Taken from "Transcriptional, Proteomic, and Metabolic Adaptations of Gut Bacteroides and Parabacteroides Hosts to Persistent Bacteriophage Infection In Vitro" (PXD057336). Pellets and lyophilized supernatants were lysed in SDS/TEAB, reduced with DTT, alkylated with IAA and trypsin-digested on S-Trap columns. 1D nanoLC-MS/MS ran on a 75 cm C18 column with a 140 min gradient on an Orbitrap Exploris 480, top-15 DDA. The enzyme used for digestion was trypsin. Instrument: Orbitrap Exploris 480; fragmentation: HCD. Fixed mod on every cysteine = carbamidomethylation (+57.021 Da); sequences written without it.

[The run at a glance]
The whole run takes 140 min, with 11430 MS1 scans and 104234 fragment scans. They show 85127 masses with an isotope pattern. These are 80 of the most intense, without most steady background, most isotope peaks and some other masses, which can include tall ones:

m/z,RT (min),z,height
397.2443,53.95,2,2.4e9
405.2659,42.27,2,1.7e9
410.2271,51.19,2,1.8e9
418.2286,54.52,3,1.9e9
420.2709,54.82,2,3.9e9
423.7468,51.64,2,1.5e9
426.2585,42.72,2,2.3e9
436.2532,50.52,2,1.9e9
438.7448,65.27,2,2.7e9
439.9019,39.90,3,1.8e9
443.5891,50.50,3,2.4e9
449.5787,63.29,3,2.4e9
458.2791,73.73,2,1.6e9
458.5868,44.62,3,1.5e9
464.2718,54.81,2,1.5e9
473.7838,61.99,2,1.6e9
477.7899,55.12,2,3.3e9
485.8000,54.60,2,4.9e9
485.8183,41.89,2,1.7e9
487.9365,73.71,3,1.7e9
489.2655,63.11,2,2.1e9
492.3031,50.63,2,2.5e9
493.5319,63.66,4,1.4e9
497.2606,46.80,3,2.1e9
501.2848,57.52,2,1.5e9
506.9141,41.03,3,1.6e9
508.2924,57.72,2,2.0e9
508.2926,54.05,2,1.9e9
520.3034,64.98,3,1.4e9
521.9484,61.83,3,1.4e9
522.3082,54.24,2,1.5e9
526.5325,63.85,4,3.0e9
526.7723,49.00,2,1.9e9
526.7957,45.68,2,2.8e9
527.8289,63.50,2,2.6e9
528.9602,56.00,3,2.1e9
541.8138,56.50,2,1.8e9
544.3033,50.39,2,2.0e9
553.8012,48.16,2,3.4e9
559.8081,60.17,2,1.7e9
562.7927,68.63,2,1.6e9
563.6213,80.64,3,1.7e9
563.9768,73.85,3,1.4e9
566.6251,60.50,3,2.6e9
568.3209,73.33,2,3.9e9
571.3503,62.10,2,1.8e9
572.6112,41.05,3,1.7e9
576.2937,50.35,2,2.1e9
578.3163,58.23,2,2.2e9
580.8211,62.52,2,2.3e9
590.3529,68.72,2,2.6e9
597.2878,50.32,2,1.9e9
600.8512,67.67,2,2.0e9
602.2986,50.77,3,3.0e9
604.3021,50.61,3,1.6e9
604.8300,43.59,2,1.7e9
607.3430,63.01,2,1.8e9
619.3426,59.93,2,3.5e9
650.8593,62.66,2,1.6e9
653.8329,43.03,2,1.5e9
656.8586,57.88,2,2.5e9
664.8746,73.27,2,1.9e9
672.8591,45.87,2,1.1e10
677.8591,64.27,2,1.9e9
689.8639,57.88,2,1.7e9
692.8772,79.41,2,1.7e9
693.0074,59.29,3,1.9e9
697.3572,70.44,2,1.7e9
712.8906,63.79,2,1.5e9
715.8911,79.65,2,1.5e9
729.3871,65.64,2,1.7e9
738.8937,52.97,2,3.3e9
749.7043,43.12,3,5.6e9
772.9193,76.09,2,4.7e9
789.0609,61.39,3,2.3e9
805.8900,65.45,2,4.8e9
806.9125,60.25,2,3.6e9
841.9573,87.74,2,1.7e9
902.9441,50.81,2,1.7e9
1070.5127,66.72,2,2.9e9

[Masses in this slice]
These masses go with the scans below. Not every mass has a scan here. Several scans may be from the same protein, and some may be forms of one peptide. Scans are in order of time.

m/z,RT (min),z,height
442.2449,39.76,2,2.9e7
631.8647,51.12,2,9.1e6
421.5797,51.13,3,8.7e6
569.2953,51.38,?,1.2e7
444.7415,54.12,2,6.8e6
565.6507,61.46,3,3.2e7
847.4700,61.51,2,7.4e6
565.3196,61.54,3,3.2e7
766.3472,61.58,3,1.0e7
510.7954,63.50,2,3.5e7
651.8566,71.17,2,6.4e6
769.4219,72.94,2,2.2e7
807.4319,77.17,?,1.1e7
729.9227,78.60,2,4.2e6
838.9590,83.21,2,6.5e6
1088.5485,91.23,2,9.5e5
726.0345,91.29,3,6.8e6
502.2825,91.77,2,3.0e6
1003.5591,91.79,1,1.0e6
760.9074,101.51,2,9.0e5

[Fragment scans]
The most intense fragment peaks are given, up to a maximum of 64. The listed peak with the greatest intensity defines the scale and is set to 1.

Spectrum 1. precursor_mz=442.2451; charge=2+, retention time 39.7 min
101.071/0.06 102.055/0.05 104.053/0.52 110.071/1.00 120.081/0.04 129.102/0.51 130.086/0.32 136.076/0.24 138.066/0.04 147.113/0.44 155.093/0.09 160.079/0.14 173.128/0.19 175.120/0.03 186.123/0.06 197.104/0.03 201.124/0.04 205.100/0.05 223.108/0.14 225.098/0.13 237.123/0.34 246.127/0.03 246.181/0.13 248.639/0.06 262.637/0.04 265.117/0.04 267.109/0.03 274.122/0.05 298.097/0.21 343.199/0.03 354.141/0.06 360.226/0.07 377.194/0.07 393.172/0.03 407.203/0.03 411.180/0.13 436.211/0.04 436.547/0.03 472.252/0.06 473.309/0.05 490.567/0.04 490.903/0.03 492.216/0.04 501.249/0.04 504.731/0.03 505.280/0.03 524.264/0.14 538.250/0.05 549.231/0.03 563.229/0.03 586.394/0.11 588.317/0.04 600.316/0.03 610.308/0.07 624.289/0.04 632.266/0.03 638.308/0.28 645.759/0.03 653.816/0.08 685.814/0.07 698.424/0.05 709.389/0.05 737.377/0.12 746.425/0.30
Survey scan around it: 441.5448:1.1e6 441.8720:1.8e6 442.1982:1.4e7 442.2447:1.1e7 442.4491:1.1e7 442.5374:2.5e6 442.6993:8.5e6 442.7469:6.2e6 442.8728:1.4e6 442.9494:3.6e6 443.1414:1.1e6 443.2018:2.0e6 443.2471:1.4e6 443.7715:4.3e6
Candidates, best first:
#1 HCIINVK	almost certain
Ion assignments:
101.071/0.06[unknown] 102.055/0.05[unknown] 104.053/0.52[unknown] 110.071/1.00[immonium H] 120.081/0.04[unknown] 129.102/0.51[y1-H2O] 130.086/0.32[y1-NH3] 136.076/0.24[unknown] 138.066/0.04[unknown] 147.113/0.44[y1] 155.093/0.09[unknown] 160.079/0.14[unknown] 173.128/0.19[unknown] 175.120/0.03[unknown] 186.123/0.06[unknown] 197.104/0.03[unknown] 201.124/0.04[unknown] 205.100/0.05[unknown] 223.108/0.14[unknown] 225.098/0.13[unknown] 237.123/0.34[unknown] 246.127/0.03[int CI-CO] 246.181/0.13[y2] 248.639/0.06[unknown] 262.637/0.04[b4++] 265.117/0.04[unknown] 267.109/0.03[unknown] 274.122/0.05[int CI] 298.097/0.21[b2] 343.199/0.03[y3-NH3] 354.141/0.06[unknown] 360.226/0.07[y3] 377.194/0.07[unknown] 393.172/0.03[b3-H2O] 407.203/0.03[unknown] 411.180/0.13[b3] 436.211/0.04[unknown] 436.547/0.03[unknown] 472.252/0.06[unknown] 473.309/0.05[y4] 490.567/0.04[unknown] 490.903/0.03[unknown] 492.216/0.04[unknown] 501.249/0.04[int CIIN] 504.731/0.03[unknown] 505.280/0.03[unknown] 524.264/0.14[b4] 538.250/0.05[unknown] 549.231/0.03[unknown] 563.229/0.03[unknown] 586.394/0.11[y5] 588.317/0.04[unknown] 600.316/0.03[unknown] 610.308/0.07[unknown] 624.289/0.04[unknown] 632.266/0.03[unknown] 638.308/0.28[b5] 645.759/0.03[unknown] 653.816/0.08[unknown] 685.814/0.07[unknown] 698.424/0.05[unknown] 709.389/0.05[unknown] 737.377/0.12[b6] 746.425/0.30[y6]

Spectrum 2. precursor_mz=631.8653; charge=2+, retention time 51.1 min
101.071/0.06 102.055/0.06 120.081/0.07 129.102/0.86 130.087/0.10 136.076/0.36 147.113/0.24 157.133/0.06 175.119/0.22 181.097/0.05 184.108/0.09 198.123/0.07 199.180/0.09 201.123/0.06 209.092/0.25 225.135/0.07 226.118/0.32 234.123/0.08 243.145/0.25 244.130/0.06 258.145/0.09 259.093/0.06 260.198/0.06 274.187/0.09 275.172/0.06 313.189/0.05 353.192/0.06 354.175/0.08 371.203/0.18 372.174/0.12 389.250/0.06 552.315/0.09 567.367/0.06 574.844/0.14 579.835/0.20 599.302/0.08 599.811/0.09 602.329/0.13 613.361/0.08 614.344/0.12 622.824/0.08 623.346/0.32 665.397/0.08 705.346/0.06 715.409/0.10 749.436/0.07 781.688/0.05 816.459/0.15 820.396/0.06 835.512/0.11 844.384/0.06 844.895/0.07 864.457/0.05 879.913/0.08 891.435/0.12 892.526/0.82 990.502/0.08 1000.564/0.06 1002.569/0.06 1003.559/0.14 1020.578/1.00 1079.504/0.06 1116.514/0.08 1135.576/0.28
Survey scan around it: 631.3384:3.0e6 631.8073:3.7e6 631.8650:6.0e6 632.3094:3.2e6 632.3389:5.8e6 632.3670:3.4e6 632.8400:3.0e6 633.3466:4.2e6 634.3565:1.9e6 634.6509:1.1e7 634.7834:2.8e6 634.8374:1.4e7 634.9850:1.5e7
Candidates, best first:
#1 NKQGGLIYTLR	almost certain
Ion assignments:
101.071/0.06[immonium Q] 102.055/0.06[unknown] 120.081/0.07[unknown] 129.102/0.86[unknown] 130.087/0.10[unknown] 136.076/0.36[immonium Y] 147.113/0.24[unknown] 157.133/0.06[unknown] 175.119/0.22[y1] 181.097/0.05[unknown] 184.108/0.09[unknown] 198.123/0.07[unknown] 199.180/0.09[unknown] 201.123/0.06[unknown] 209.092/0.25[unknown] 225.135/0.07[b2-H2O] 226.118/0.32[b2-NH3] 234.123/0.08[b5-H2O++] 243.145/0.25[b2] 244.130/0.06[unknown] 258.145/0.09[unknown] 259.093/0.06[unknown] 260.198/0.06[unknown] 274.187/0.09[unknown] 275.172/0.06[unknown] 313.189/0.05[unknown] 353.192/0.06[b3-H2O] 354.175/0.08[b3-NH3] 371.203/0.18[b3] 372.174/0.12[unknown] 389.250/0.06[y3] 552.315/0.09[y4] 567.367/0.06[unknown] 574.844/0.14[y10++] 579.835/0.20[unknown] 599.302/0.08[unknown] 599.811/0.09[unknown] 602.329/0.13[unknown] 613.361/0.08[unknown] 614.344/0.12[unknown] 622.824/0.08[unknown] 623.346/0.32[p-NH3++] 665.397/0.08[y5] 705.346/0.06[unknown] 715.409/0.10[unknown] 749.436/0.07[unknown] 781.688/0.05[unknown] 816.459/0.15[unknown] 820.396/0.06[unknown] 835.512/0.11[y7] 844.384/0.06[unknown] 844.895/0.07[unknown] 864.457/0.05[unknown] 879.913/0.08[unknown] 891.435/0.12[unknown] 892.526/0.82[y8] 990.502/0.08[unknown] 1000.564/0.06[unknown] 1002.569/0.06[y9-H2O] 1003.559/0.14[y9-NH3] 1020.578/1.00[y9] 1079.504/0.06[unknown] 1116.514/0.08[unknown] 1135.576/0.28[unknown]
Probably co-isolated: KDGFTLAQEVR (2+, m/z 632.34): 244.130 b2 | 274.187 y2 | 602.329 y5 | 715.409 y6 | 816.459 y7 | 1135.576 y10

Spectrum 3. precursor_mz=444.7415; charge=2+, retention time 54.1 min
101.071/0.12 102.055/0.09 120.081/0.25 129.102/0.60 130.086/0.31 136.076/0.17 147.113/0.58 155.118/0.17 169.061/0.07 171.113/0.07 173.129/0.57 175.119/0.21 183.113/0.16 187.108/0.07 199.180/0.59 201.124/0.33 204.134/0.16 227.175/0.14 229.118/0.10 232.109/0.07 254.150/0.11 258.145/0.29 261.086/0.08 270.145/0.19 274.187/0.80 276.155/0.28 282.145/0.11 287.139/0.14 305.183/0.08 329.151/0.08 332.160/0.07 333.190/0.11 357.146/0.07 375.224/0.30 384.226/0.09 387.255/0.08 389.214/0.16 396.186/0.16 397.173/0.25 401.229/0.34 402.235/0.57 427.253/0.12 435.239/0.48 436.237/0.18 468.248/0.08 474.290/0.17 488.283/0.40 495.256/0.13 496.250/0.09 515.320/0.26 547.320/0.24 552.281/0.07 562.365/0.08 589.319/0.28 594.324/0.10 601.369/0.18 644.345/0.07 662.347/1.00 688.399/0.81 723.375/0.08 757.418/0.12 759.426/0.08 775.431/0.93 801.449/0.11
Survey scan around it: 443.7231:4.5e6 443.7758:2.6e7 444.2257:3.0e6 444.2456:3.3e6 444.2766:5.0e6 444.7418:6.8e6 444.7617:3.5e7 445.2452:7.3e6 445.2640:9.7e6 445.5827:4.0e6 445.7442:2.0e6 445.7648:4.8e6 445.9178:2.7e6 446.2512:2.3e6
Candidates, best first: unidentified

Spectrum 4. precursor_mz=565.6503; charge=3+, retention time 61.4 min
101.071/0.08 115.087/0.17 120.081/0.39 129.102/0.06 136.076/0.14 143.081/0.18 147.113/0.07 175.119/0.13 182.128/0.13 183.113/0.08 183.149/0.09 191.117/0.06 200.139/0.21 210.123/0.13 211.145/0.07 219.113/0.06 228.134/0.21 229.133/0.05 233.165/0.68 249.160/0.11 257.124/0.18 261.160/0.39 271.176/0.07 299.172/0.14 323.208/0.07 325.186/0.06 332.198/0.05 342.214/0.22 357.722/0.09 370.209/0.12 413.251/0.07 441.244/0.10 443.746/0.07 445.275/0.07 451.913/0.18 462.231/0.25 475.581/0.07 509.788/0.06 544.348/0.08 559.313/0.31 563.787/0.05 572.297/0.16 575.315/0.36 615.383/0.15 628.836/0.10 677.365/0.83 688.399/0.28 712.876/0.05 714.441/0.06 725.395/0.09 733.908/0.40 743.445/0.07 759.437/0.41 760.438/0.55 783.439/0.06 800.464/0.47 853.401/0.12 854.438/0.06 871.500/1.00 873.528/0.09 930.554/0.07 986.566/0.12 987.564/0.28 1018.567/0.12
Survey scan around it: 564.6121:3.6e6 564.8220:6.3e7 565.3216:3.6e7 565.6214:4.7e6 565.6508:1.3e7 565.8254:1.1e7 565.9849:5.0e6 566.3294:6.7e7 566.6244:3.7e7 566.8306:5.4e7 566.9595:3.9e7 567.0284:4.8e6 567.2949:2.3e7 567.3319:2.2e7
Candidates, best first:
#1 QVLPLQEGDNVIGRR with an M+1 precursor	almost certain
Ion assignments:
101.071/0.08[a1] 115.087/0.17[unknown] 120.081/0.39[unknown] 129.102/0.06[unknown] 136.076/0.14[unknown] 143.081/0.18[unknown] 147.113/0.07[unknown] 175.119/0.13[y1] 182.128/0.13[unknown] 183.113/0.08[unknown] 183.149/0.09[unknown] 191.117/0.06[unknown] 200.139/0.21[a2] 210.123/0.13[b2-H2O] 211.145/0.07[unknown] 219.113/0.06[unknown] 228.134/0.21[b2] 229.133/0.05[unknown] 233.165/0.68[unknown] 249.160/0.11[unknown] 257.124/0.18[unknown] 261.160/0.39[unknown] 271.176/0.07[unknown] 299.172/0.14[unknown] 323.208/0.07[b3-H2O] 325.186/0.06[unknown] 332.198/0.05[unknown] 342.214/0.22[unknown] 357.722/0.09[y6++] 370.209/0.12[unknown] 413.251/0.07[unknown] 441.244/0.10[unknown] 443.746/0.07[y8++] 445.275/0.07[unknown] 451.913/0.18[y12+++] 462.231/0.25[unknown] 475.581/0.07[unknown] 509.788/0.06[unknown] 544.348/0.08[unknown] 559.313/0.31[p-H2O+++] 563.787/0.05[y10-NH3++] 572.297/0.16[y10++] 575.315/0.36[unknown] 615.383/0.15[unknown] 628.836/0.10[y11++] 677.365/0.83[y12++] 688.399/0.28[unknown] 712.876/0.05[unknown] 714.441/0.06[y6] 725.395/0.09[y13-NH3++] 733.908/0.40[y13++] 743.445/0.07[unknown] 759.437/0.41[unknown] 760.438/0.55[unknown] 783.439/0.06[y14++] 800.464/0.47[unknown] 853.401/0.12[unknown] 854.438/0.06[unknown] 871.500/1.00[unknown] 873.528/0.09[unknown] 930.554/0.07[unknown] 986.566/0.12[unknown] 987.564/0.28[unknown] 1018.567/0.12[unknown]

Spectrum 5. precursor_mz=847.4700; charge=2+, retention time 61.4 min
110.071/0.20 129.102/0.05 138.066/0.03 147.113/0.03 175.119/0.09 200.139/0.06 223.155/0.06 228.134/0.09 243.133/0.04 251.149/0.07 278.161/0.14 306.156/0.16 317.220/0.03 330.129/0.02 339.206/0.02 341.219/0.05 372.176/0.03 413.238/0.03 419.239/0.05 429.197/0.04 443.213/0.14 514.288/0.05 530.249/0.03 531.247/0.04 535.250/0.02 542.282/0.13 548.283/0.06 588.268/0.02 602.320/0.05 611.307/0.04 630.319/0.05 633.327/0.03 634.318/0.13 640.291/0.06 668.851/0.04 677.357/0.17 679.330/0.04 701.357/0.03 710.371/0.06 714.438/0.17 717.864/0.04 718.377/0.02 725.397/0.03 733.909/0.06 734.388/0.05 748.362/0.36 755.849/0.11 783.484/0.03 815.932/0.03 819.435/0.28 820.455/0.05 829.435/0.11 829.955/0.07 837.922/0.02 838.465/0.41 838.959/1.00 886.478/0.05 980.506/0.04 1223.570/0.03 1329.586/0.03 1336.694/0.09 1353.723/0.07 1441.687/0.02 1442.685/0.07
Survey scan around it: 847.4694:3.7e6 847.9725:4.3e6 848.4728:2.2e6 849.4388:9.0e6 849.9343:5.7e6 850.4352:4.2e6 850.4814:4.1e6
Candidates, best first:
#1 QVLPLQEGDNVIGRR	highly likely
Ion assignments:
110.071/0.20[unknown] 129.102/0.05[unknown] 138.066/0.03[unknown] 147.113/0.03[unknown] 175.119/0.09[y1] 200.139/0.06[a2] 223.155/0.06[unknown] 228.134/0.09[b2] 243.133/0.04[unknown] 251.149/0.07[unknown] 278.161/0.14[unknown] 306.156/0.16[unknown] 317.220/0.03[unknown] 330.129/0.02[unknown] 339.206/0.02[unknown] 341.219/0.05[b3] 372.176/0.03[unknown] 413.238/0.03[unknown] 419.239/0.05[unknown] 429.197/0.04[unknown] 443.213/0.14[unknown] 514.288/0.05[unknown] 530.249/0.03[unknown] 531.247/0.04[unknown] 535.250/0.02[unknown] 542.282/0.13[unknown] 548.283/0.06[unknown] 588.268/0.02[unknown] 602.320/0.05[unknown] 611.307/0.04[unknown] 630.319/0.05[unknown] 633.327/0.03[unknown] 634.318/0.13[unknown] 640.291/0.06[int PLQEGD] 668.851/0.04[y12-NH3++] 677.357/0.17[unknown] 679.330/0.04[unknown] 701.357/0.03[unknown] 710.371/0.06[unknown] 714.438/0.17[y6] 717.864/0.04[unknown] 718.377/0.02[unknown] 725.397/0.03[y13-NH3++] 733.909/0.06[y13++] 734.388/0.05[unknown] 748.362/0.36[unknown] 755.849/0.11[unknown] 783.484/0.03[unknown] 815.932/0.03[unknown] 819.435/0.28[unknown] 820.455/0.05[unknown] 829.435/0.11[unknown] 829.955/0.07[unknown] 837.922/0.02[unknown] 838.465/0.41[p-H2O++] 838.959/1.00[p-NH3++] 886.478/0.05[y8] 980.506/0.04[b9] 1223.570/0.03[unknown] 1329.586/0.03[unknown] 1336.694/0.09[y12-NH3] 1353.723/0.07[y12] 1441.687/0.02[unknown] 1442.685/0.07[unknown]

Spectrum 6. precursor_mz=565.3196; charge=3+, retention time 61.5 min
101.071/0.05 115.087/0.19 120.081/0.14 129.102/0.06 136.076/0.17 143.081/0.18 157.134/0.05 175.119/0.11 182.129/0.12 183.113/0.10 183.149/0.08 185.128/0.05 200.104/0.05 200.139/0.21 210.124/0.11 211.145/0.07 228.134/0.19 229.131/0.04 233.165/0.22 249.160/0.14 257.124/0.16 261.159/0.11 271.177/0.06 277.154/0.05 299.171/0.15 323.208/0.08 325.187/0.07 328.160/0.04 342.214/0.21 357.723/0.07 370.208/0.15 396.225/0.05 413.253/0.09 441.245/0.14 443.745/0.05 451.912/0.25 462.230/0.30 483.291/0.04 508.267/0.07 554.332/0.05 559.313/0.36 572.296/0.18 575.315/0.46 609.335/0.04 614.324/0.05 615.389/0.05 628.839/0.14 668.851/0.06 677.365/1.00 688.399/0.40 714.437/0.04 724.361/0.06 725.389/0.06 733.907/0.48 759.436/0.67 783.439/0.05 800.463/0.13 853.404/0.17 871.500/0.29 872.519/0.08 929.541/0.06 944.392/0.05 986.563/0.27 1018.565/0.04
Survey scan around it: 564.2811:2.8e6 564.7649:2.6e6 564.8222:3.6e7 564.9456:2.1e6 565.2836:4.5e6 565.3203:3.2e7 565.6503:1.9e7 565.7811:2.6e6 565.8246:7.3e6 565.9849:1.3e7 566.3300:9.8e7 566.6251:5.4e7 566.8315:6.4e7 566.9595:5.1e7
The same neutral mass as scan 5, in a different charge state and at about the same time. The peaks in common include that scan's b2, y1, y6 and y13++.
Candidates, best first:
#1 QVLPLQEGDNVIGRR	highly likely
Ion assignments:
101.071/0.05[a1] 115.087/0.19[unknown] 120.081/0.14[unknown] 129.102/0.06[unknown] 136.076/0.17[unknown] 143.081/0.18[unknown] 157.134/0.05[unknown] 175.119/0.11[y1] 182.129/0.12[unknown] 183.113/0.10[unknown] 183.149/0.08[unknown] 185.128/0.05[unknown] 200.104/0.05[unknown] 200.139/0.21[a2] 210.124/0.11[b2-H2O] 211.145/0.07[unknown] 228.134/0.19[b2] 229.131/0.04[unknown] 233.165/0.22[unknown] 249.160/0.14[unknown] 257.124/0.16[unknown] 261.159/0.11[unknown] 271.177/0.06[unknown] 277.154/0.05[unknown] 299.171/0.15[unknown] 323.208/0.08[b3-H2O] 325.187/0.07[unknown] 328.160/0.04[unknown] 342.214/0.21[unknown] 357.723/0.07[y6++] 370.208/0.15[unknown] 396.225/0.05[unknown] 413.253/0.09[unknown] 441.245/0.14[unknown] 443.745/0.05[y8++] 451.912/0.25[y12+++] 462.230/0.30[unknown] 483.291/0.04[unknown] 508.267/0.07[y9++] 554.332/0.05[unknown] 559.313/0.36[p-H2O+++] 572.296/0.18[y10++] 575.315/0.46[unknown] 609.335/0.04[unknown] 614.324/0.05[unknown] 615.389/0.05[unknown] 628.839/0.14[y11++] 668.851/0.06[y12-NH3++] 677.365/1.00[y12++] 688.399/0.40[unknown] 714.437/0.04[y6] 724.361/0.06[unknown] 725.389/0.06[y13-NH3++] 733.907/0.48[y13++] 759.436/0.67[unknown] 783.439/0.05[y14++] 800.463/0.13[unknown] 853.404/0.17[unknown] 871.500/0.29[unknown] 872.519/0.08[unknown] 929.541/0.06[unknown] 944.392/0.05[unknown] 986.563/0.27[unknown] 1018.565/0.04[unknown]
Probably co-isolated: AAGGLAIIGTER (2+, m/z 564.82): 143.081 b2 | 200.104 b3 | 257.124 b4 | 370.208 b5 | 441.245 b6 | 462.230 y4 | 554.332 b7 | 575.315 y5 | 688.399 y6 | 759.436 y7 | 872.519 y8 | 929.541 y9 | 986.563 y10

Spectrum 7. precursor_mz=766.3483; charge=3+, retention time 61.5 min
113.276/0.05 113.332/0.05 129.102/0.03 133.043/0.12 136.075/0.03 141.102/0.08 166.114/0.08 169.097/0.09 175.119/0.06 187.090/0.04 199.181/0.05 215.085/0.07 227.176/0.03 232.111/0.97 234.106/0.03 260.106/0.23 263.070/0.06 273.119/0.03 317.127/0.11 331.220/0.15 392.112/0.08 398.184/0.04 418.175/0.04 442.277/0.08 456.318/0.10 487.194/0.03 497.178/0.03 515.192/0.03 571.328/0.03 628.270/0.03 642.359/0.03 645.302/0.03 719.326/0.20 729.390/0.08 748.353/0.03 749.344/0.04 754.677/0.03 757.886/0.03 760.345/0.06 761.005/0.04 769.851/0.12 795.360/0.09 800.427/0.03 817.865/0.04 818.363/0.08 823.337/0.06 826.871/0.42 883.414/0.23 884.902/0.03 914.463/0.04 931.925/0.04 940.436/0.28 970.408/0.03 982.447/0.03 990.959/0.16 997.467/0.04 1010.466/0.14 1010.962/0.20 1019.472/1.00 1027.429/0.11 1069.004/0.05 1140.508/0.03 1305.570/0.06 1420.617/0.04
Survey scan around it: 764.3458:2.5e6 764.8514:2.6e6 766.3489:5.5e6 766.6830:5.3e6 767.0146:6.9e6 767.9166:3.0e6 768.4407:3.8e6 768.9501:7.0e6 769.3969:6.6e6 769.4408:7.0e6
Candidates, best first:
#1 CVGTNINTPIETSDMSMDRR	almost certain
Ion assignments:
113.276/0.05[unknown] 113.332/0.05[unknown] 129.102/0.03[unknown] 133.043/0.12[a1] 136.075/0.03[unknown] 141.102/0.08[unknown] 166.114/0.08[y2++] 169.097/0.09[unknown] 175.119/0.06[y1] 187.090/0.04[unknown] 199.181/0.05[unknown] 215.085/0.07[unknown] 227.176/0.03[unknown] 232.111/0.97[a2] 234.106/0.03[unknown] 260.106/0.23[b2] 263.070/0.06[unknown] 273.119/0.03[int GTN] 317.127/0.11[b3] 331.220/0.15[y2] 392.112/0.08[unknown] 398.184/0.04[y6++] 418.175/0.04[b4] 442.277/0.08[unknown] 456.318/0.10[unknown] 487.194/0.03[unknown] 497.178/0.03[unknown] 515.192/0.03[b5-NH3] 571.328/0.03[unknown] 628.270/0.03[b6-NH3] 642.359/0.03[unknown] 645.302/0.03[b6] 719.326/0.20[y12++] 729.390/0.08[unknown] 748.353/0.03[unknown] 749.344/0.04[unknown] 754.677/0.03[unknown] 757.886/0.03[unknown] 760.345/0.06[p-H2O+++] 761.005/0.04[unknown] 769.851/0.12[y13++] 795.360/0.09[y6] 800.427/0.03[unknown] 817.865/0.04[y14-H2O++] 818.363/0.08[y14-NH3++] 823.337/0.06[unknown] 826.871/0.42[y14++] 883.414/0.23[y15++] 884.902/0.03[unknown] 914.463/0.04[unknown] 931.925/0.04[y16-NH3++] 940.436/0.28[y16++] 970.408/0.03[unknown] 982.447/0.03[y17-NH3++] 990.959/0.16[y17++] 997.467/0.04[unknown] 1010.466/0.14[y18-H2O++] 1010.962/0.20[y18-NH3++] 1019.472/1.00[y18++] 1027.429/0.11[unknown] 1069.004/0.05[y19++] 1140.508/0.03[unknown] 1305.570/0.06[unknown] 1420.617/0.04[y12-NH3]
Probably co-isolated: ILDEM[Oxidation]NASAEPVRA (2+, m/z 766.38): 227.176 b2 | 442.277 y4 | 642.359 y6 | 729.390 y7 | 800.427 y8 | 914.463 y9 | 1305.570 y12

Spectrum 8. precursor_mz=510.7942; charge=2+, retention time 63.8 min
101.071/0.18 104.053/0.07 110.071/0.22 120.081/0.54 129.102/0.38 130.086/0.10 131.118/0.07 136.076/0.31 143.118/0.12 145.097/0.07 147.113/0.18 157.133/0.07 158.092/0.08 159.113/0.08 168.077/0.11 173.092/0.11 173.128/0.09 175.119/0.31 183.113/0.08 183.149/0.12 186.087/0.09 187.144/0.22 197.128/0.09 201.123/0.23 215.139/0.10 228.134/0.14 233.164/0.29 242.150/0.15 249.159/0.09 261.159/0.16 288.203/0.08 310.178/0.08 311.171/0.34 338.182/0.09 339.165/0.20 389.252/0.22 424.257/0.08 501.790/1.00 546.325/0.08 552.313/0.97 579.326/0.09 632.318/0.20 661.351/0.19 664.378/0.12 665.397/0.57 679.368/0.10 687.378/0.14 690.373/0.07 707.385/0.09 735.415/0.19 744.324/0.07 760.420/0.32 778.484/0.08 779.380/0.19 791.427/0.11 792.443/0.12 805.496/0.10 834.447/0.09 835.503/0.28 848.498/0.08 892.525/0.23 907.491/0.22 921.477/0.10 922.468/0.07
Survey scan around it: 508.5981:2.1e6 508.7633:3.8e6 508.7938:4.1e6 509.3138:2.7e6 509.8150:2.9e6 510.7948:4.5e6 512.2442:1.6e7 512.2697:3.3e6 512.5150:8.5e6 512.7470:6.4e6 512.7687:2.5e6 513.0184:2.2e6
Relative to scan 2, this peptide measures about 242.14 Da lighter. The peaks in common include that scan's y1, y3, y4, y5, y7 and y8.
Candidates, best first:
#1 QGGLIYTLR	almost certain
Ion assignments:
101.071/0.18[a1] 104.053/0.07[unknown] 110.071/0.22[unknown] 120.081/0.54[unknown] 129.102/0.38[unknown] 130.086/0.10[unknown] 131.118/0.07[unknown] 136.076/0.31[immonium Y] 143.118/0.12[unknown] 145.097/0.07[unknown] 147.113/0.18[unknown] 157.133/0.07[unknown] 158.092/0.08[a2] 159.113/0.08[unknown] 168.077/0.11[b2-H2O] 173.092/0.11[unknown] 173.128/0.09[unknown] 175.119/0.31[y1] 183.113/0.08[unknown] 183.149/0.12[unknown] 186.087/0.09[b2] 187.144/0.22[int TL-CO] 197.128/0.09[int TL-H2O] 201.123/0.23[unknown] 215.139/0.10[int TL] 228.134/0.14[int GGL] 233.164/0.29[unknown] 242.150/0.15[unknown] 249.159/0.09[unknown] 261.159/0.16[unknown] 288.203/0.08[y2] 310.178/0.08[unknown] 311.171/0.34[unknown] 338.182/0.09[b4-H2O] 339.165/0.20[b4-NH3] 389.252/0.22[y3] 424.257/0.08[unknown] 501.790/1.00[p-H2O++] 546.325/0.08[unknown] 552.313/0.97[y4] 579.326/0.09[unknown] 632.318/0.20[unknown] 661.351/0.19[unknown] 664.378/0.12[unknown] 665.397/0.57[y5] 679.368/0.10[unknown] 687.378/0.14[unknown] 690.373/0.07[unknown] 707.385/0.09[unknown] 735.415/0.19[unknown] 744.324/0.07[unknown] 760.420/0.32[unknown] 778.484/0.08[y6] 779.380/0.19[unknown] 791.427/0.11[unknown] 792.443/0.12[unknown] 805.496/0.10[unknown] 834.447/0.09[unknown] 835.503/0.28[y7] 848.498/0.08[unknown] 892.525/0.23[y8] 907.491/0.22[unknown] 921.477/0.10[unknown] 922.468/0.07[unknown]

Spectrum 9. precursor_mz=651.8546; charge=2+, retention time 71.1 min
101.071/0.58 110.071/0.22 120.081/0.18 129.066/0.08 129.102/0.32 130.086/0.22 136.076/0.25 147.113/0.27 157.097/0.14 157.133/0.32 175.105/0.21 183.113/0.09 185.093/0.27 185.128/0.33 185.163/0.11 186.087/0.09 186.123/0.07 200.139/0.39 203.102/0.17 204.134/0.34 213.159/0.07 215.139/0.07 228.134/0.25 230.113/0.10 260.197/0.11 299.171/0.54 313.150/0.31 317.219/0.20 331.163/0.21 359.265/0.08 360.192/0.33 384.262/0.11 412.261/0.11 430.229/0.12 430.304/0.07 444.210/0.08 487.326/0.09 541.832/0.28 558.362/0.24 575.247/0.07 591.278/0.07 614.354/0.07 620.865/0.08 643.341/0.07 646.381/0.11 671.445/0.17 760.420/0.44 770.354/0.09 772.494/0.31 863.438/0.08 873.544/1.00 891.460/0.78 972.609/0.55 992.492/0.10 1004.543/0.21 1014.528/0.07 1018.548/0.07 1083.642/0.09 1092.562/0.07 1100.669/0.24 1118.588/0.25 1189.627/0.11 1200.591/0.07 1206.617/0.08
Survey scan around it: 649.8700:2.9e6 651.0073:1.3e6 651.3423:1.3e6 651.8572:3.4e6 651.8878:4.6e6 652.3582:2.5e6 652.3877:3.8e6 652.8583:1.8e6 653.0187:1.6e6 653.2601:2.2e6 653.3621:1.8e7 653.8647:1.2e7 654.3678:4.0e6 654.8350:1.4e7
Candidates, best first:
#1 LANLMNSEIIGK	highly likely
Ion assignments:
101.071/0.58[unknown] 110.071/0.22[unknown] 120.081/0.18[unknown] 129.066/0.08[unknown] 129.102/0.32[y1-H2O] 130.086/0.22[y1-NH3] 136.076/0.25[unknown] 147.113/0.27[y1] 157.097/0.14[unknown] 157.133/0.32[a2] 175.105/0.21[unknown] 183.113/0.09[unknown] 185.093/0.27[unknown] 185.128/0.33[b2] 185.163/0.11[unknown] 186.087/0.09[unknown] 186.123/0.07[y2-H2O] 200.139/0.39[unknown] 203.102/0.17[unknown] 204.134/0.34[y2] 213.159/0.07[unknown] 215.139/0.07[unknown] 228.134/0.25[unknown] 230.113/0.10[unknown] 260.197/0.11[unknown] 299.171/0.54[b3] 313.150/0.31[unknown] 317.219/0.20[y3] 331.163/0.21[unknown] 359.265/0.08[unknown] 360.192/0.33[unknown] 384.262/0.11[unknown] 412.261/0.11[unknown] 430.229/0.12[unknown] 430.304/0.07[y4] 444.210/0.08[int NSEI] 487.326/0.09[unknown] 541.832/0.28[unknown] 558.362/0.24[unknown] 575.247/0.07[unknown] 591.278/0.07[unknown] 614.354/0.07[unknown] 620.865/0.08[unknown] 643.341/0.07[p-NH3++] 646.381/0.11[y6] 671.445/0.17[unknown] 760.420/0.44[y7] 770.354/0.09[unknown] 772.494/0.31[unknown] 863.438/0.08[unknown] 873.544/1.00[unknown] 891.460/0.78[y8] 972.609/0.55[unknown] 992.492/0.10[unknown] 1004.543/0.21[y9] 1014.528/0.07[unknown] 1018.548/0.07[unknown] 1083.642/0.09[unknown] 1092.562/0.07[unknown] 1100.669/0.24[unknown] 1118.588/0.25[y10] 1189.627/0.11[y11] 1200.591/0.07[unknown] 1206.617/0.08[unknown]
Probably co-isolated: TTQVTTLAQVLK (2+, m/z 651.88): 203.102 b2 | 260.197 y2 | 331.163 b3 | 359.265 y3 | 430.229 b4 | 487.326 y4 | 558.362 y5 | 671.445 y6 | 772.494 y7 | 873.544 y8 | 972.609 y9 | 1100.669 y10

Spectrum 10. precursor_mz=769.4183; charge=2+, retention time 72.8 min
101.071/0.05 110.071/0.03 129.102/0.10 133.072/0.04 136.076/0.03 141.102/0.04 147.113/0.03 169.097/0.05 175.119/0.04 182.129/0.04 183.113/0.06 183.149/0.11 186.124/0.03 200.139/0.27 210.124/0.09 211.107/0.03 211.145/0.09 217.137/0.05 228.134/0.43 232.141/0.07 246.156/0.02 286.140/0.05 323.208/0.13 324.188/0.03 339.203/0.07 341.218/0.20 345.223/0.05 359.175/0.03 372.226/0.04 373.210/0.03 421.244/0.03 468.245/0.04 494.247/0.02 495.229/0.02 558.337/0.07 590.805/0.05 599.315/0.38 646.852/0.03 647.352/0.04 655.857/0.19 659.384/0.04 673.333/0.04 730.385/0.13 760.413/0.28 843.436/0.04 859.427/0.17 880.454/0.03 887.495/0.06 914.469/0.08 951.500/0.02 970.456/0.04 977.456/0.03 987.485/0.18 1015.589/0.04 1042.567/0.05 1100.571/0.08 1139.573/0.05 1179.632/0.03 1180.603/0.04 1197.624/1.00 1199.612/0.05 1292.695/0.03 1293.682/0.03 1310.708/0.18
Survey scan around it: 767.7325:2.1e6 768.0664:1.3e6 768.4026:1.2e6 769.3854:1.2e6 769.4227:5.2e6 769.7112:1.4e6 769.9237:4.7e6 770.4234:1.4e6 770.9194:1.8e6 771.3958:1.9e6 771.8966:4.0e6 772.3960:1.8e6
Relative to scan 5, the neutral mass is about 156.10 Da lighter. Shared peaks include that scan's b2, b3 and y1. Moved by the same mass, divided by the ion's charge: scan 5's y6 to 558.337 (y5 here), y8 to 730.385 (y7 here), y12 to 1197.624 (y11 here), y13++ to 655.857 (y12++ here).
Candidates, best first:
#1 QVLPLQEGDNVIGR	almost certain
Ion assignments:
101.071/0.05[a1] 110.071/0.03[unknown] 129.102/0.10[unknown] 133.072/0.04[unknown] 136.076/0.03[unknown] 141.102/0.04[unknown] 147.113/0.03[unknown] 169.097/0.05[unknown] 175.119/0.04[y1] 182.129/0.04[unknown] 183.113/0.06[unknown] 183.149/0.11[int LP-CO] 186.124/0.03[unknown] 200.139/0.27[a2] 210.124/0.09[b2-H2O] 211.107/0.03[b2-NH3] 211.145/0.09[int LP] 217.137/0.05[unknown] 228.134/0.43[b2] 232.141/0.07[y2] 246.156/0.02[unknown] 286.140/0.05[unknown] 323.208/0.13[b3-H2O] 324.188/0.03[b3-NH3] 339.203/0.07[int PLQ] 341.218/0.20[b3] 345.223/0.05[y3] 359.175/0.03[unknown] 372.226/0.04[unknown] 373.210/0.03[unknown] 421.244/0.03[b4-NH3] 468.245/0.04[int PLQE] 494.247/0.02[y9++] 495.229/0.02[unknown] 558.337/0.07[y5] 590.805/0.05[y11-NH3++] 599.315/0.38[y11++] 646.852/0.03[y12-H2O++] 647.352/0.04[y12-H2O++ M+1] 655.857/0.19[y12++] 659.384/0.04[unknown] 673.333/0.04[unknown] 730.385/0.13[y7] 760.413/0.28[p-H2O++] 843.436/0.04[unknown] 859.427/0.17[y8] 880.454/0.03[unknown] 887.495/0.06[unknown] 914.469/0.08[unknown] 951.500/0.02[unknown] 970.456/0.04[y9-NH3] 977.456/0.03[unknown] 987.485/0.18[y9] 1015.589/0.04[unknown] 1042.567/0.05[unknown] 1100.571/0.08[y10] 1139.573/0.05[unknown] 1179.632/0.03[unknown] 1180.603/0.04[y11-NH3] 1197.624/1.00[y11] 1199.612/0.05[unknown] 1292.695/0.03[y12-H2O] 1293.682/0.03[y12-NH3] 1310.708/0.18[y12]

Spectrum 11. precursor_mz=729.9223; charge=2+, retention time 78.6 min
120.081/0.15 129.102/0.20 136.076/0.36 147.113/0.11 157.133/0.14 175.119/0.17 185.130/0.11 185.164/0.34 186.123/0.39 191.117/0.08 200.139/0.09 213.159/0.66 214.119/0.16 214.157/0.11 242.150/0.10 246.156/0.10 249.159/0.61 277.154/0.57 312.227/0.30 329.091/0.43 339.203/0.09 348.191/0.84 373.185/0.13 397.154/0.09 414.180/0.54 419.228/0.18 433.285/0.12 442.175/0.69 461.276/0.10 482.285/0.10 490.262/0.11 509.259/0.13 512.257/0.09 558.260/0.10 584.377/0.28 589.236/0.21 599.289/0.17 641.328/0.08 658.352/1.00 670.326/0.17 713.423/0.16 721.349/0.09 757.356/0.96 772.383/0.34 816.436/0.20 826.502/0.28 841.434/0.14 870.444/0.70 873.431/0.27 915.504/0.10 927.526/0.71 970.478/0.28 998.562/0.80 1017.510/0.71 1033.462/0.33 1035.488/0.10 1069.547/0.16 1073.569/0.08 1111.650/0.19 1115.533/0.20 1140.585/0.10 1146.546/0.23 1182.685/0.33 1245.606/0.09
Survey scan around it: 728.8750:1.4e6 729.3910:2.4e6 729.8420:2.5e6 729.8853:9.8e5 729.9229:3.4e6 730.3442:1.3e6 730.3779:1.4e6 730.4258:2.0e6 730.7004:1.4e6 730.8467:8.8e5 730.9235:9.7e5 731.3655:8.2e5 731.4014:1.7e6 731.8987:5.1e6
Candidates, best first:
#1 YIAIAGIVPAGATNK	almost certain
Ion assignments:
120.081/0.15[unknown] 129.102/0.20[y1-H2O] 136.076/0.36[immonium Y] 147.113/0.11[y1] 157.133/0.14[unknown] 175.119/0.17[unknown] 185.130/0.11[unknown] 185.164/0.34[unknown] 186.123/0.39[unknown] 191.117/0.08[unknown] 200.139/0.09[unknown] 213.159/0.66[unknown] 214.119/0.16[unknown] 214.157/0.11[unknown] 242.150/0.10[int IAG] 246.156/0.10[unknown] 249.159/0.61[a2] 277.154/0.57[b2] 312.227/0.30[unknown] 329.091/0.43[unknown] 339.203/0.09[unknown] 348.191/0.84[b3] 373.185/0.13[unknown] 397.154/0.09[unknown] 414.180/0.54[unknown] 419.228/0.18[unknown] 433.285/0.12[unknown] 442.175/0.69[unknown] 461.276/0.10[b4] 482.285/0.10[unknown] 490.262/0.11[y5] 509.259/0.13[unknown] 512.257/0.09[unknown] 558.260/0.10[unknown] 584.377/0.28[unknown] 589.236/0.21[unknown] 599.289/0.17[unknown] 641.328/0.08[y7-NH3] 658.352/1.00[y7] 670.326/0.17[unknown] 713.423/0.16[unknown] 721.349/0.09[unknown] 757.356/0.96[unknown] 772.383/0.34[unknown] 816.436/0.20[unknown] 826.502/0.28[unknown] 841.434/0.14[unknown] 870.444/0.70[unknown] 873.431/0.27[unknown] 915.504/0.10[unknown] 927.526/0.71[y10] 970.478/0.28[unknown] 998.562/0.80[y11] 1017.510/0.71[unknown] 1033.462/0.33[unknown] 1035.488/0.10[unknown] 1069.547/0.16[unknown] 1073.569/0.08[unknown] 1111.650/0.19[y12] 1115.533/0.20[unknown] 1140.585/0.10[unknown] 1146.546/0.23[unknown] 1182.685/0.33[y13] 1245.606/0.09[unknown]
Probably co-isolated: VLVLCTPDAEAAAK (2+, m/z 729.39): 213.159 b2 | 312.227 b3 | 772.383 y8 | 873.431 y9 | 1033.462 y10 | 1146.546 y11 | 1245.606 y12

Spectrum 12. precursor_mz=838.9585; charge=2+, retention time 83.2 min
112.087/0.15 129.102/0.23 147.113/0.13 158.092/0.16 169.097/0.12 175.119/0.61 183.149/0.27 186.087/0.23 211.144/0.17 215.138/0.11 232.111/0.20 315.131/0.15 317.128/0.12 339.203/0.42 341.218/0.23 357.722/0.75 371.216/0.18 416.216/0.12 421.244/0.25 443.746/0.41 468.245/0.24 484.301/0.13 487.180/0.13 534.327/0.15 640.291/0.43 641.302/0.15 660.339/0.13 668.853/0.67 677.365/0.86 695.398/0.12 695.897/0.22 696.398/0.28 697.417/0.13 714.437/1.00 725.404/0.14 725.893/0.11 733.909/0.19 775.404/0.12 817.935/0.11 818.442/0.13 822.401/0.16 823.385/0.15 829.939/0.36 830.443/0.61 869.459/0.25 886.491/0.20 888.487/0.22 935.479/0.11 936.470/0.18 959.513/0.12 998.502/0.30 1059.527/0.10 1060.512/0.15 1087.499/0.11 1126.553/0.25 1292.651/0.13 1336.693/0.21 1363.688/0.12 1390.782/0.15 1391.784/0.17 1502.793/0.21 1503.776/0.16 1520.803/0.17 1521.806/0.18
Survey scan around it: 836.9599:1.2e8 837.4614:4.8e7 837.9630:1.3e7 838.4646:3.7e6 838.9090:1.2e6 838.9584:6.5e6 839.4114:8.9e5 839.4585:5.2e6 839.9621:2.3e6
Relative to scan 5, the neutral mass is about 17.02 Da lighter. The peaks in common include that scan's y1, y6, y8 and y13++.
Candidates, best first:
#1 [Gln->pyro-Glu]-QVLPLQEGDNVIGRR	almost certain
Ion assignments:
112.087/0.15[immonium R-NH3] 129.102/0.23[unknown] 147.113/0.13[unknown] 158.092/0.16[y1-NH3] 169.097/0.12[unknown] 175.119/0.61[y1] 183.149/0.27[int LP-CO] 186.087/0.23[unknown] 211.144/0.17[int LP] 215.138/0.11[unknown] 232.111/0.20[unknown] 315.131/0.15[int QEG] 317.128/0.12[unknown] 339.203/0.42[int PLQ] 341.218/0.23[unknown] 357.722/0.75[unknown] 371.216/0.18[y3-NH3] 416.216/0.12[unknown] 421.244/0.25[b4] 443.746/0.41[y8++] 468.245/0.24[int PLQE] 484.301/0.13[y4-NH3] 487.180/0.13[unknown] 534.327/0.15[b5] 640.291/0.43[int PLQEGD] 641.302/0.15[unknown] 660.339/0.13[unknown] 668.853/0.67[y12-NH3++] 677.365/0.86[y12++] 695.398/0.12[unknown] 695.897/0.22[unknown] 696.398/0.28[unknown] 697.417/0.13[unknown] 714.437/1.00[y6] 725.404/0.14[unknown] 725.893/0.11[unknown] 733.909/0.19[y13++] 775.404/0.12[unknown] 817.935/0.11[unknown] 818.442/0.13[unknown] 822.401/0.16[unknown] 823.385/0.15[unknown] 829.939/0.36[unknown] 830.443/0.61[p-NH3++] 869.459/0.25[y8-NH3] 886.491/0.20[y8] 888.487/0.22[unknown] 935.479/0.11[unknown] 936.470/0.18[unknown] 959.513/0.12[unknown] 998.502/0.30[y9-NH3] 1059.527/0.10[unknown] 1060.512/0.15[unknown] 1087.499/0.11[unknown] 1126.553/0.25[y10-NH3] 1292.651/0.13[unknown] 1336.693/0.21[y12-NH3] 1363.688/0.12[unknown] 1390.782/0.15[unknown] 1391.784/0.17[unknown] 1502.793/0.21[b14] 1503.776/0.16[unknown] 1520.803/0.17[unknown] 1521.806/0.18[unknown]

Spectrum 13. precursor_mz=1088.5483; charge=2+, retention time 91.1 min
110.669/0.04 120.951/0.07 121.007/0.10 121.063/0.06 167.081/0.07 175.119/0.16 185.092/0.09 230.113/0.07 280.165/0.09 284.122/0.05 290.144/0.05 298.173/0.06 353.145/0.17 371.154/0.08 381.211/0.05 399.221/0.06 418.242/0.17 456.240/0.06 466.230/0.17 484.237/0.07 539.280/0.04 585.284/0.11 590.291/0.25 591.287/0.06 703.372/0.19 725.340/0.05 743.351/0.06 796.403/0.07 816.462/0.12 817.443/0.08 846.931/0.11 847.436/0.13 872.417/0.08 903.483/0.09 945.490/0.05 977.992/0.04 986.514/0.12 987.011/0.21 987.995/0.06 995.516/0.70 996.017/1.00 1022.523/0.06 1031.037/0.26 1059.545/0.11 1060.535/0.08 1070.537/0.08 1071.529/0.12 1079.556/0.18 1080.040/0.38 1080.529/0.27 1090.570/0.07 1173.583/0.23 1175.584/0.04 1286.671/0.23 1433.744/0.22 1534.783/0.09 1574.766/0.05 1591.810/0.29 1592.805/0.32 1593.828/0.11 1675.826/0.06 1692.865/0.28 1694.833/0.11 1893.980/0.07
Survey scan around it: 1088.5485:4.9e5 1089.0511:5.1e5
Candidates, best first:
#1 DAPSLTGTFLNNEILGDKDR	almost certain
Ion assignments:
110.669/0.04[unknown] 120.951/0.07[unknown] 121.007/0.10[unknown] 121.063/0.06[unknown] 167.081/0.07[int PS-H2O] 175.119/0.16[y1] 185.092/0.09[int PS] 230.113/0.07[unknown] 280.165/0.09[unknown] 284.122/0.05[b3] 290.144/0.05[y2] 298.173/0.06[unknown] 353.145/0.17[b4-H2O] 371.154/0.08[b4] 381.211/0.05[unknown] 399.221/0.06[int PSLT] 418.242/0.17[y3] 456.240/0.06[unknown] 466.230/0.17[b5-H2O] 484.237/0.07[b5] 539.280/0.04[unknown] 585.284/0.11[b6] 590.291/0.25[y5] 591.287/0.06[unknown] 703.372/0.19[y6] 725.340/0.05[b8-H2O] 743.351/0.06[b8] 796.403/0.07[y14++] 816.462/0.12[y7] 817.443/0.08[unknown] 846.931/0.11[y15++] 847.436/0.13[y15++ M+1] 872.417/0.08[b9-H2O] 903.483/0.09[y16++] 945.490/0.05[y8] 977.992/0.04[unknown] 986.514/0.12[y18-H2O++] 987.011/0.21[y18-NH3++] 987.995/0.06[unknown] 995.516/0.70[y18++] 996.017/1.00[y18++ M+1] 1022.523/0.06[y19-NH3++] 1031.037/0.26[y19++] 1059.545/0.11[y9] 1060.535/0.08[unknown] 1070.537/0.08[unknown] 1071.529/0.12[unknown] 1079.556/0.18[p-H2O++] 1080.040/0.38[p-NH3++] 1080.529/0.27[unknown] 1090.570/0.07[unknown] 1173.583/0.23[y10] 1175.584/0.04[unknown] 1286.671/0.23[y11] 1433.744/0.22[y12] 1534.783/0.09[y13] 1574.766/0.05[y14-NH3] 1591.810/0.29[y14] 1592.805/0.32[y14 M+1] 1593.828/0.11[unknown] 1675.826/0.06[y15-NH3] 1692.865/0.28[y15] 1694.833/0.11[unknown] 1893.980/0.07[unknown]

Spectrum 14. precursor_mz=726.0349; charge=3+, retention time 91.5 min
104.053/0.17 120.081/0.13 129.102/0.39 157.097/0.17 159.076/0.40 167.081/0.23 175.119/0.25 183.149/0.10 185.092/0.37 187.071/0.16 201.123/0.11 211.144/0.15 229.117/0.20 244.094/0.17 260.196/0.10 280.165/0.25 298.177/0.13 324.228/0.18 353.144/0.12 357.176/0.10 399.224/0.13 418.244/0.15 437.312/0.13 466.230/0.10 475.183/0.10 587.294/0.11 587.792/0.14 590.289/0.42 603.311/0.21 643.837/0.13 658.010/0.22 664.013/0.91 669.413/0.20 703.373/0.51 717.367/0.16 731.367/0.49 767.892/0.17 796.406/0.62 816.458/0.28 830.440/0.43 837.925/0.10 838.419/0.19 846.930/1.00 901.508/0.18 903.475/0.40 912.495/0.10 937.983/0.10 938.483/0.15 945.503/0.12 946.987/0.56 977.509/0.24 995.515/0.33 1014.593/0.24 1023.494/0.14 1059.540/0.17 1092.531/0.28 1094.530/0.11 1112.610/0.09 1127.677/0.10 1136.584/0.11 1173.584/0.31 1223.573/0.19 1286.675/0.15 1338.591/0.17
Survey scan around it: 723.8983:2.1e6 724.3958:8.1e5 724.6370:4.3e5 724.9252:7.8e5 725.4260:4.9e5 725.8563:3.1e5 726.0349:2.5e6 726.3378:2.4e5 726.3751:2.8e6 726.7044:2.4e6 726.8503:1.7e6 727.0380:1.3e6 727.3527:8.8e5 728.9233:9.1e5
Same neutral mass as scan 13, at another charge and at about the same time. The peaks in common include that scan's y8, y9, y10, y11, y14++, y15++, y16++ and y18++.
Candidates, best first:
#1 DAPSLTGTFLNNEILGDKDR	almost certain
Ion assignments:
104.053/0.17[unknown] 120.081/0.13[immonium F] 129.102/0.39[unknown] 157.097/0.17[int PS-CO] 159.076/0.40[a2] 167.081/0.23[int PS-H2O] 175.119/0.25[y1] 183.149/0.10[unknown] 185.092/0.37[int PS] 187.071/0.16[b2] 201.123/0.11[int SL] 211.144/0.15[unknown] 229.117/0.20[unknown] 244.094/0.17[int NE] 260.196/0.10[unknown] 280.165/0.25[int PSL-H2O] 298.177/0.13[int PSL] 324.228/0.18[unknown] 353.144/0.12[b4-H2O] 357.176/0.10[int NEI] 399.224/0.13[int PSLT] 418.244/0.15[y3] 437.312/0.13[unknown] 466.230/0.10[b5-H2O] 475.183/0.10[unknown] 587.294/0.11[y10++] 587.792/0.14[y10++ M+1] 590.289/0.42[y5] 603.311/0.21[unknown] 643.837/0.13[y11++] 658.010/0.22[unknown] 664.013/0.91[y18+++] 669.413/0.20[unknown] 703.373/0.51[y6] 717.367/0.16[y12++] 731.367/0.49[unknown] 767.892/0.17[y13++] 796.406/0.62[y14++] 816.458/0.28[y7] 830.440/0.43[unknown] 837.925/0.10[y15-H2O++] 838.419/0.19[y15-NH3++] 846.930/1.00[y15++] 901.508/0.18[unknown] 903.475/0.40[y16++] 912.495/0.10[unknown] 937.983/0.10[y17-H2O++] 938.483/0.15[y17-NH3++] 945.503/0.12[y8] 946.987/0.56[y17++] 977.509/0.24[unknown] 995.515/0.33[y18++] 1014.593/0.24[unknown] 1023.494/0.14[unknown] 1059.540/0.17[y9] 1092.531/0.28[unknown] 1094.530/0.11[unknown] 1112.610/0.09[unknown] 1127.677/0.10[unknown] 1136.584/0.11[unknown] 1173.584/0.31[y10] 1223.573/0.19[unknown] 1286.675/0.15[y11] 1338.591/0.17[unknown]
Probably co-isolated: IDMDFVQAELDR (2+, m/z 726.35): 229.117 b2 | 475.183 b4 | 603.311 y5 | 731.367 y6 | 830.440 y7 | 977.509 y8 | 1092.531 y9 | 1223.573 y10 | 1338.591 y11

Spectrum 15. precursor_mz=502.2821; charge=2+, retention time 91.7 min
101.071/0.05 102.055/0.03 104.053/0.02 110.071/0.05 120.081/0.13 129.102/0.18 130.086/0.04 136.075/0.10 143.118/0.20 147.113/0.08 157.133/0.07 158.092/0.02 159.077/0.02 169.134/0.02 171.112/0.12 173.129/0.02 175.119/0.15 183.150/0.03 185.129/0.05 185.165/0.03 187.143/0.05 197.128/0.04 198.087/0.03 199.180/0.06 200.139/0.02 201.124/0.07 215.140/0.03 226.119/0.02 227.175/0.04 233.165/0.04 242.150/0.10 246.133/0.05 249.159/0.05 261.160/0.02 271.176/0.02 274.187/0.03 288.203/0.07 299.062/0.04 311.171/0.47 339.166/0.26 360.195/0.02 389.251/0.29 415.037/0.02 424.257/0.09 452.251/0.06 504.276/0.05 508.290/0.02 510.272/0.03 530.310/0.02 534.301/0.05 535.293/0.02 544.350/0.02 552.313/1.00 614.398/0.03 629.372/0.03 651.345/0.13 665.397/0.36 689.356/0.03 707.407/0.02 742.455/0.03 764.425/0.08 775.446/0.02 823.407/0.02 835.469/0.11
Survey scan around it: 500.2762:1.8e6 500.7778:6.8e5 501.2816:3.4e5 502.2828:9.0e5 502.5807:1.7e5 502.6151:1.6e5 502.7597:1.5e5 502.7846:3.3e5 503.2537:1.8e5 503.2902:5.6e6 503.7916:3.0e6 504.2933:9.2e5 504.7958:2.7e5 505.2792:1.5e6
Against scan 8, this peptide measures about 17.02 Da lighter. Recurring here: that scan's y1, y2, y3, y4 and y5.
Candidates, best first:
#1 [Gln->pyro-Glu]-QGGLIYTLR	almost certain
Ion assignments:
101.071/0.05[immonium Q] 102.055/0.03[unknown] 104.053/0.02[unknown] 110.071/0.05[unknown] 120.081/0.13[unknown] 129.102/0.18[unknown] 130.086/0.04[unknown] 136.075/0.10[immonium Y] 143.118/0.20[int GL-CO] 147.113/0.08[unknown] 157.133/0.07[unknown] 158.092/0.02[y1-NH3] 159.077/0.02[unknown] 169.134/0.02[unknown] 171.112/0.12[int GL] 173.129/0.02[unknown] 175.119/0.15[y1] 183.150/0.03[unknown] 185.129/0.05[unknown] 185.165/0.03[unknown] 187.143/0.05[int TL-CO] 197.128/0.04[int TL-H2O] 198.087/0.03[a3] 199.180/0.06[int LI-CO] 200.139/0.02[unknown] 201.124/0.07[unknown] 215.140/0.03[int TL] 226.119/0.02[unknown] 227.175/0.04[int LI] 233.165/0.04[unknown] 242.150/0.10[unknown] 246.133/0.05[unknown] 249.159/0.05[unknown] 261.160/0.02[unknown] 271.176/0.02[y2-NH3] 274.187/0.03[unknown] 288.203/0.07[y2] 299.062/0.04[unknown] 311.171/0.47[a4] 339.166/0.26[b4] 360.195/0.02[unknown] 389.251/0.29[y3] 415.037/0.02[unknown] 424.257/0.09[a5] 452.251/0.06[b5] 504.276/0.05[unknown] 508.290/0.02[unknown] 510.272/0.03[unknown] 530.310/0.02[unknown] 534.301/0.05[y4-H2O] 535.293/0.02[unknown] 544.350/0.02[unknown] 552.313/1.00[y4] 614.398/0.03[unknown] 629.372/0.03[unknown] 651.345/0.13[unknown] 665.397/0.36[y5] 689.356/0.03[unknown] 707.407/0.02[unknown] 742.455/0.03[unknown] 764.425/0.08[unknown] 775.446/0.02[unknown] 823.407/0.02[unknown] 835.469/0.11[unknown]

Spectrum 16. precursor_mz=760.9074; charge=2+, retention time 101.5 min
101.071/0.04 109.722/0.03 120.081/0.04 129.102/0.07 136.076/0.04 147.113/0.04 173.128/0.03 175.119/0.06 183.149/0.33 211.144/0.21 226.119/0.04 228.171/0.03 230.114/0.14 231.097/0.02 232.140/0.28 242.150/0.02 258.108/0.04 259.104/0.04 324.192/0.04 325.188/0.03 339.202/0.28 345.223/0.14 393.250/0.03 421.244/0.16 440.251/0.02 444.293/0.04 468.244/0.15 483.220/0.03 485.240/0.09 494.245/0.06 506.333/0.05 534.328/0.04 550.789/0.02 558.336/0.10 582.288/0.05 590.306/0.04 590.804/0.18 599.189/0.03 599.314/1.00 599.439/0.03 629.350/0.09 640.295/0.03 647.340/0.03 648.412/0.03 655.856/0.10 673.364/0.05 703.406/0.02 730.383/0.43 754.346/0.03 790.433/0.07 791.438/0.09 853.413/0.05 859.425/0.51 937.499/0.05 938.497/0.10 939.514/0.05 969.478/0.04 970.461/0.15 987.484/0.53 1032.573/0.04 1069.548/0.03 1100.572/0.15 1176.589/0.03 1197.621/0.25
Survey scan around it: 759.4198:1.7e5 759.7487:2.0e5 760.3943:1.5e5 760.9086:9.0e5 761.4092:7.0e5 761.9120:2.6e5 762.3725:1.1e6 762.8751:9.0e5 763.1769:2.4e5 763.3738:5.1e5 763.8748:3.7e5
Relative to scan 10, this peptide measures about 17.02 Da lighter. Recurring here: scan 10's y7, y8, y9, y9++, y10, y11, y11++ and y12++. Moved by the same mass: scan 10's b3 to 324.192.
Candidates, best first:
#1 [Gln->pyro-Glu]-QVLPLQEGDNVIGR	almost certain
Ion assignments:
101.071/0.04[immonium Q] 109.722/0.03[unknown] 120.081/0.04[unknown] 129.102/0.07[unknown] 136.076/0.04[unknown] 147.113/0.04[unknown] 173.128/0.03[unknown] 175.119/0.06[y1] 183.149/0.33[int LP-CO] 211.144/0.21[int LP] 226.119/0.04[unknown] 228.171/0.03[unknown] 230.114/0.14[int QE-CO] 231.097/0.02[unknown] 232.140/0.28[y2] 242.150/0.02[int LQ] 258.108/0.04[int QE] 259.104/0.04[unknown] 324.192/0.04[b3] 325.188/0.03[unknown] 339.202/0.28[int PLQ] 345.223/0.14[y3] 393.250/0.03[a4] 421.244/0.16[b4] 440.251/0.02[unknown] 444.293/0.04[y4] 468.244/0.15[int PLQE] 483.220/0.03[unknown] 485.240/0.09[y9-H2O++] 494.245/0.06[y9++] 506.333/0.05[a5] 534.328/0.04[b5] 550.789/0.02[y10++] 558.336/0.10[y5] 582.288/0.05[unknown] 590.306/0.04[y11-H2O++] 590.804/0.18[y11-NH3++] 599.189/0.03[unknown] 599.314/1.00[y11++] 599.439/0.03[unknown] 629.350/0.09[unknown] 640.295/0.03[int PLQEGD] 647.340/0.03[y12-NH3++] 648.412/0.03[unknown] 655.856/0.10[y12++] 673.364/0.05[y6] 703.406/0.02[unknown] 730.383/0.43[y7] 754.346/0.03[unknown] 790.433/0.07[unknown] 791.438/0.09[unknown] 853.413/0.05[unknown] 859.425/0.51[y8] 937.499/0.05[unknown] 938.497/0.10[unknown] 939.514/0.05[unknown] 969.478/0.04[y9-H2O] 970.461/0.15[y9-NH3] 987.484/0.53[y9] 1032.573/0.04[unknown] 1069.548/0.03[unknown] 1100.572/0.15[y10] 1176.589/0.03[b11] 1197.621/0.25[y11]

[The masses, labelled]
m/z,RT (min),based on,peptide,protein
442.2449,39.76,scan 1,HCIINVK,FHA domain-containing protein (A0A3E4L223)
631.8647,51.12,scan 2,NKQGGLIYTLR,FHA domain-containing protein (A0A3E4L223)
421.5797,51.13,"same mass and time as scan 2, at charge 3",NKQGGLIYTLR,FHA domain-containing protein (A0A3E4L223)
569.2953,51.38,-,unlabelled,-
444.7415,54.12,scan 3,unlabelled,-
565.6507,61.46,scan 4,QVLPLQEGDNVIGRR with an M+1 precursor,FHA domain-containing protein (A0A3E4L223)
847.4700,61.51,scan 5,QVLPLQEGDNVIGRR,FHA domain-containing protein (A0A3E4L223)
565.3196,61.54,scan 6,QVLPLQEGDNVIGRR,FHA domain-containing protein (A0A3E4L223)
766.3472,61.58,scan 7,CVGTNINTPIETSDMSMDRR,FHA domain-containing protein (A0A3E4L223)
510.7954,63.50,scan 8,QGGLIYTLR,FHA domain-containing protein (A0A3E4L223)
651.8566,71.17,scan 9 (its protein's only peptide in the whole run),LANLMNSEIIGK,lgt (rests on one peptide)
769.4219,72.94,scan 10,QVLPLQEGDNVIGR,FHA domain-containing protein (A0A3E4L223)
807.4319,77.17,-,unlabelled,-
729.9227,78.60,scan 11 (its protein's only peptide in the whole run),YIAIAGIVPAGATNK,DUF4466 domain-containing protein (A0A412XVA3) (rests on one peptide)
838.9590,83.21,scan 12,[Gln->pyro-Glu]-QVLPLQEGDNVIGRR,FHA domain-containing protein (A0A3E4L223)
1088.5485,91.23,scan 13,DAPSLTGTFLNNEILGDKDR,FHA domain-containing protein (A0A3E4L223)
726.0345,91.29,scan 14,DAPSLTGTFLNNEILGDKDR,FHA domain-containing protein (A0A3E4L223)
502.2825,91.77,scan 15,[Gln->pyro-Glu]-QGGLIYTLR,FHA domain-containing protein (A0A3E4L223)
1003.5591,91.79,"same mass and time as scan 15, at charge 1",[Gln->pyro-Glu]-QGGLIYTLR,FHA domain-containing protein (A0A3E4L223)
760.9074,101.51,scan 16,[Gln->pyro-Glu]-QVLPLQEGDNVIGR,FHA domain-containing protein (A0A3E4L223)

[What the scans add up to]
- Scans 1, 2, 4, 5, 6, 7, 8, 10, 12, 13, 14, 15 and 16: 7 peptides of FHA domain-containing protein (DWX27_05080, A0A3E4L223, Bacteroides intestinalis). These scans cover residues 78-119 and 121-151 of its 178 residues.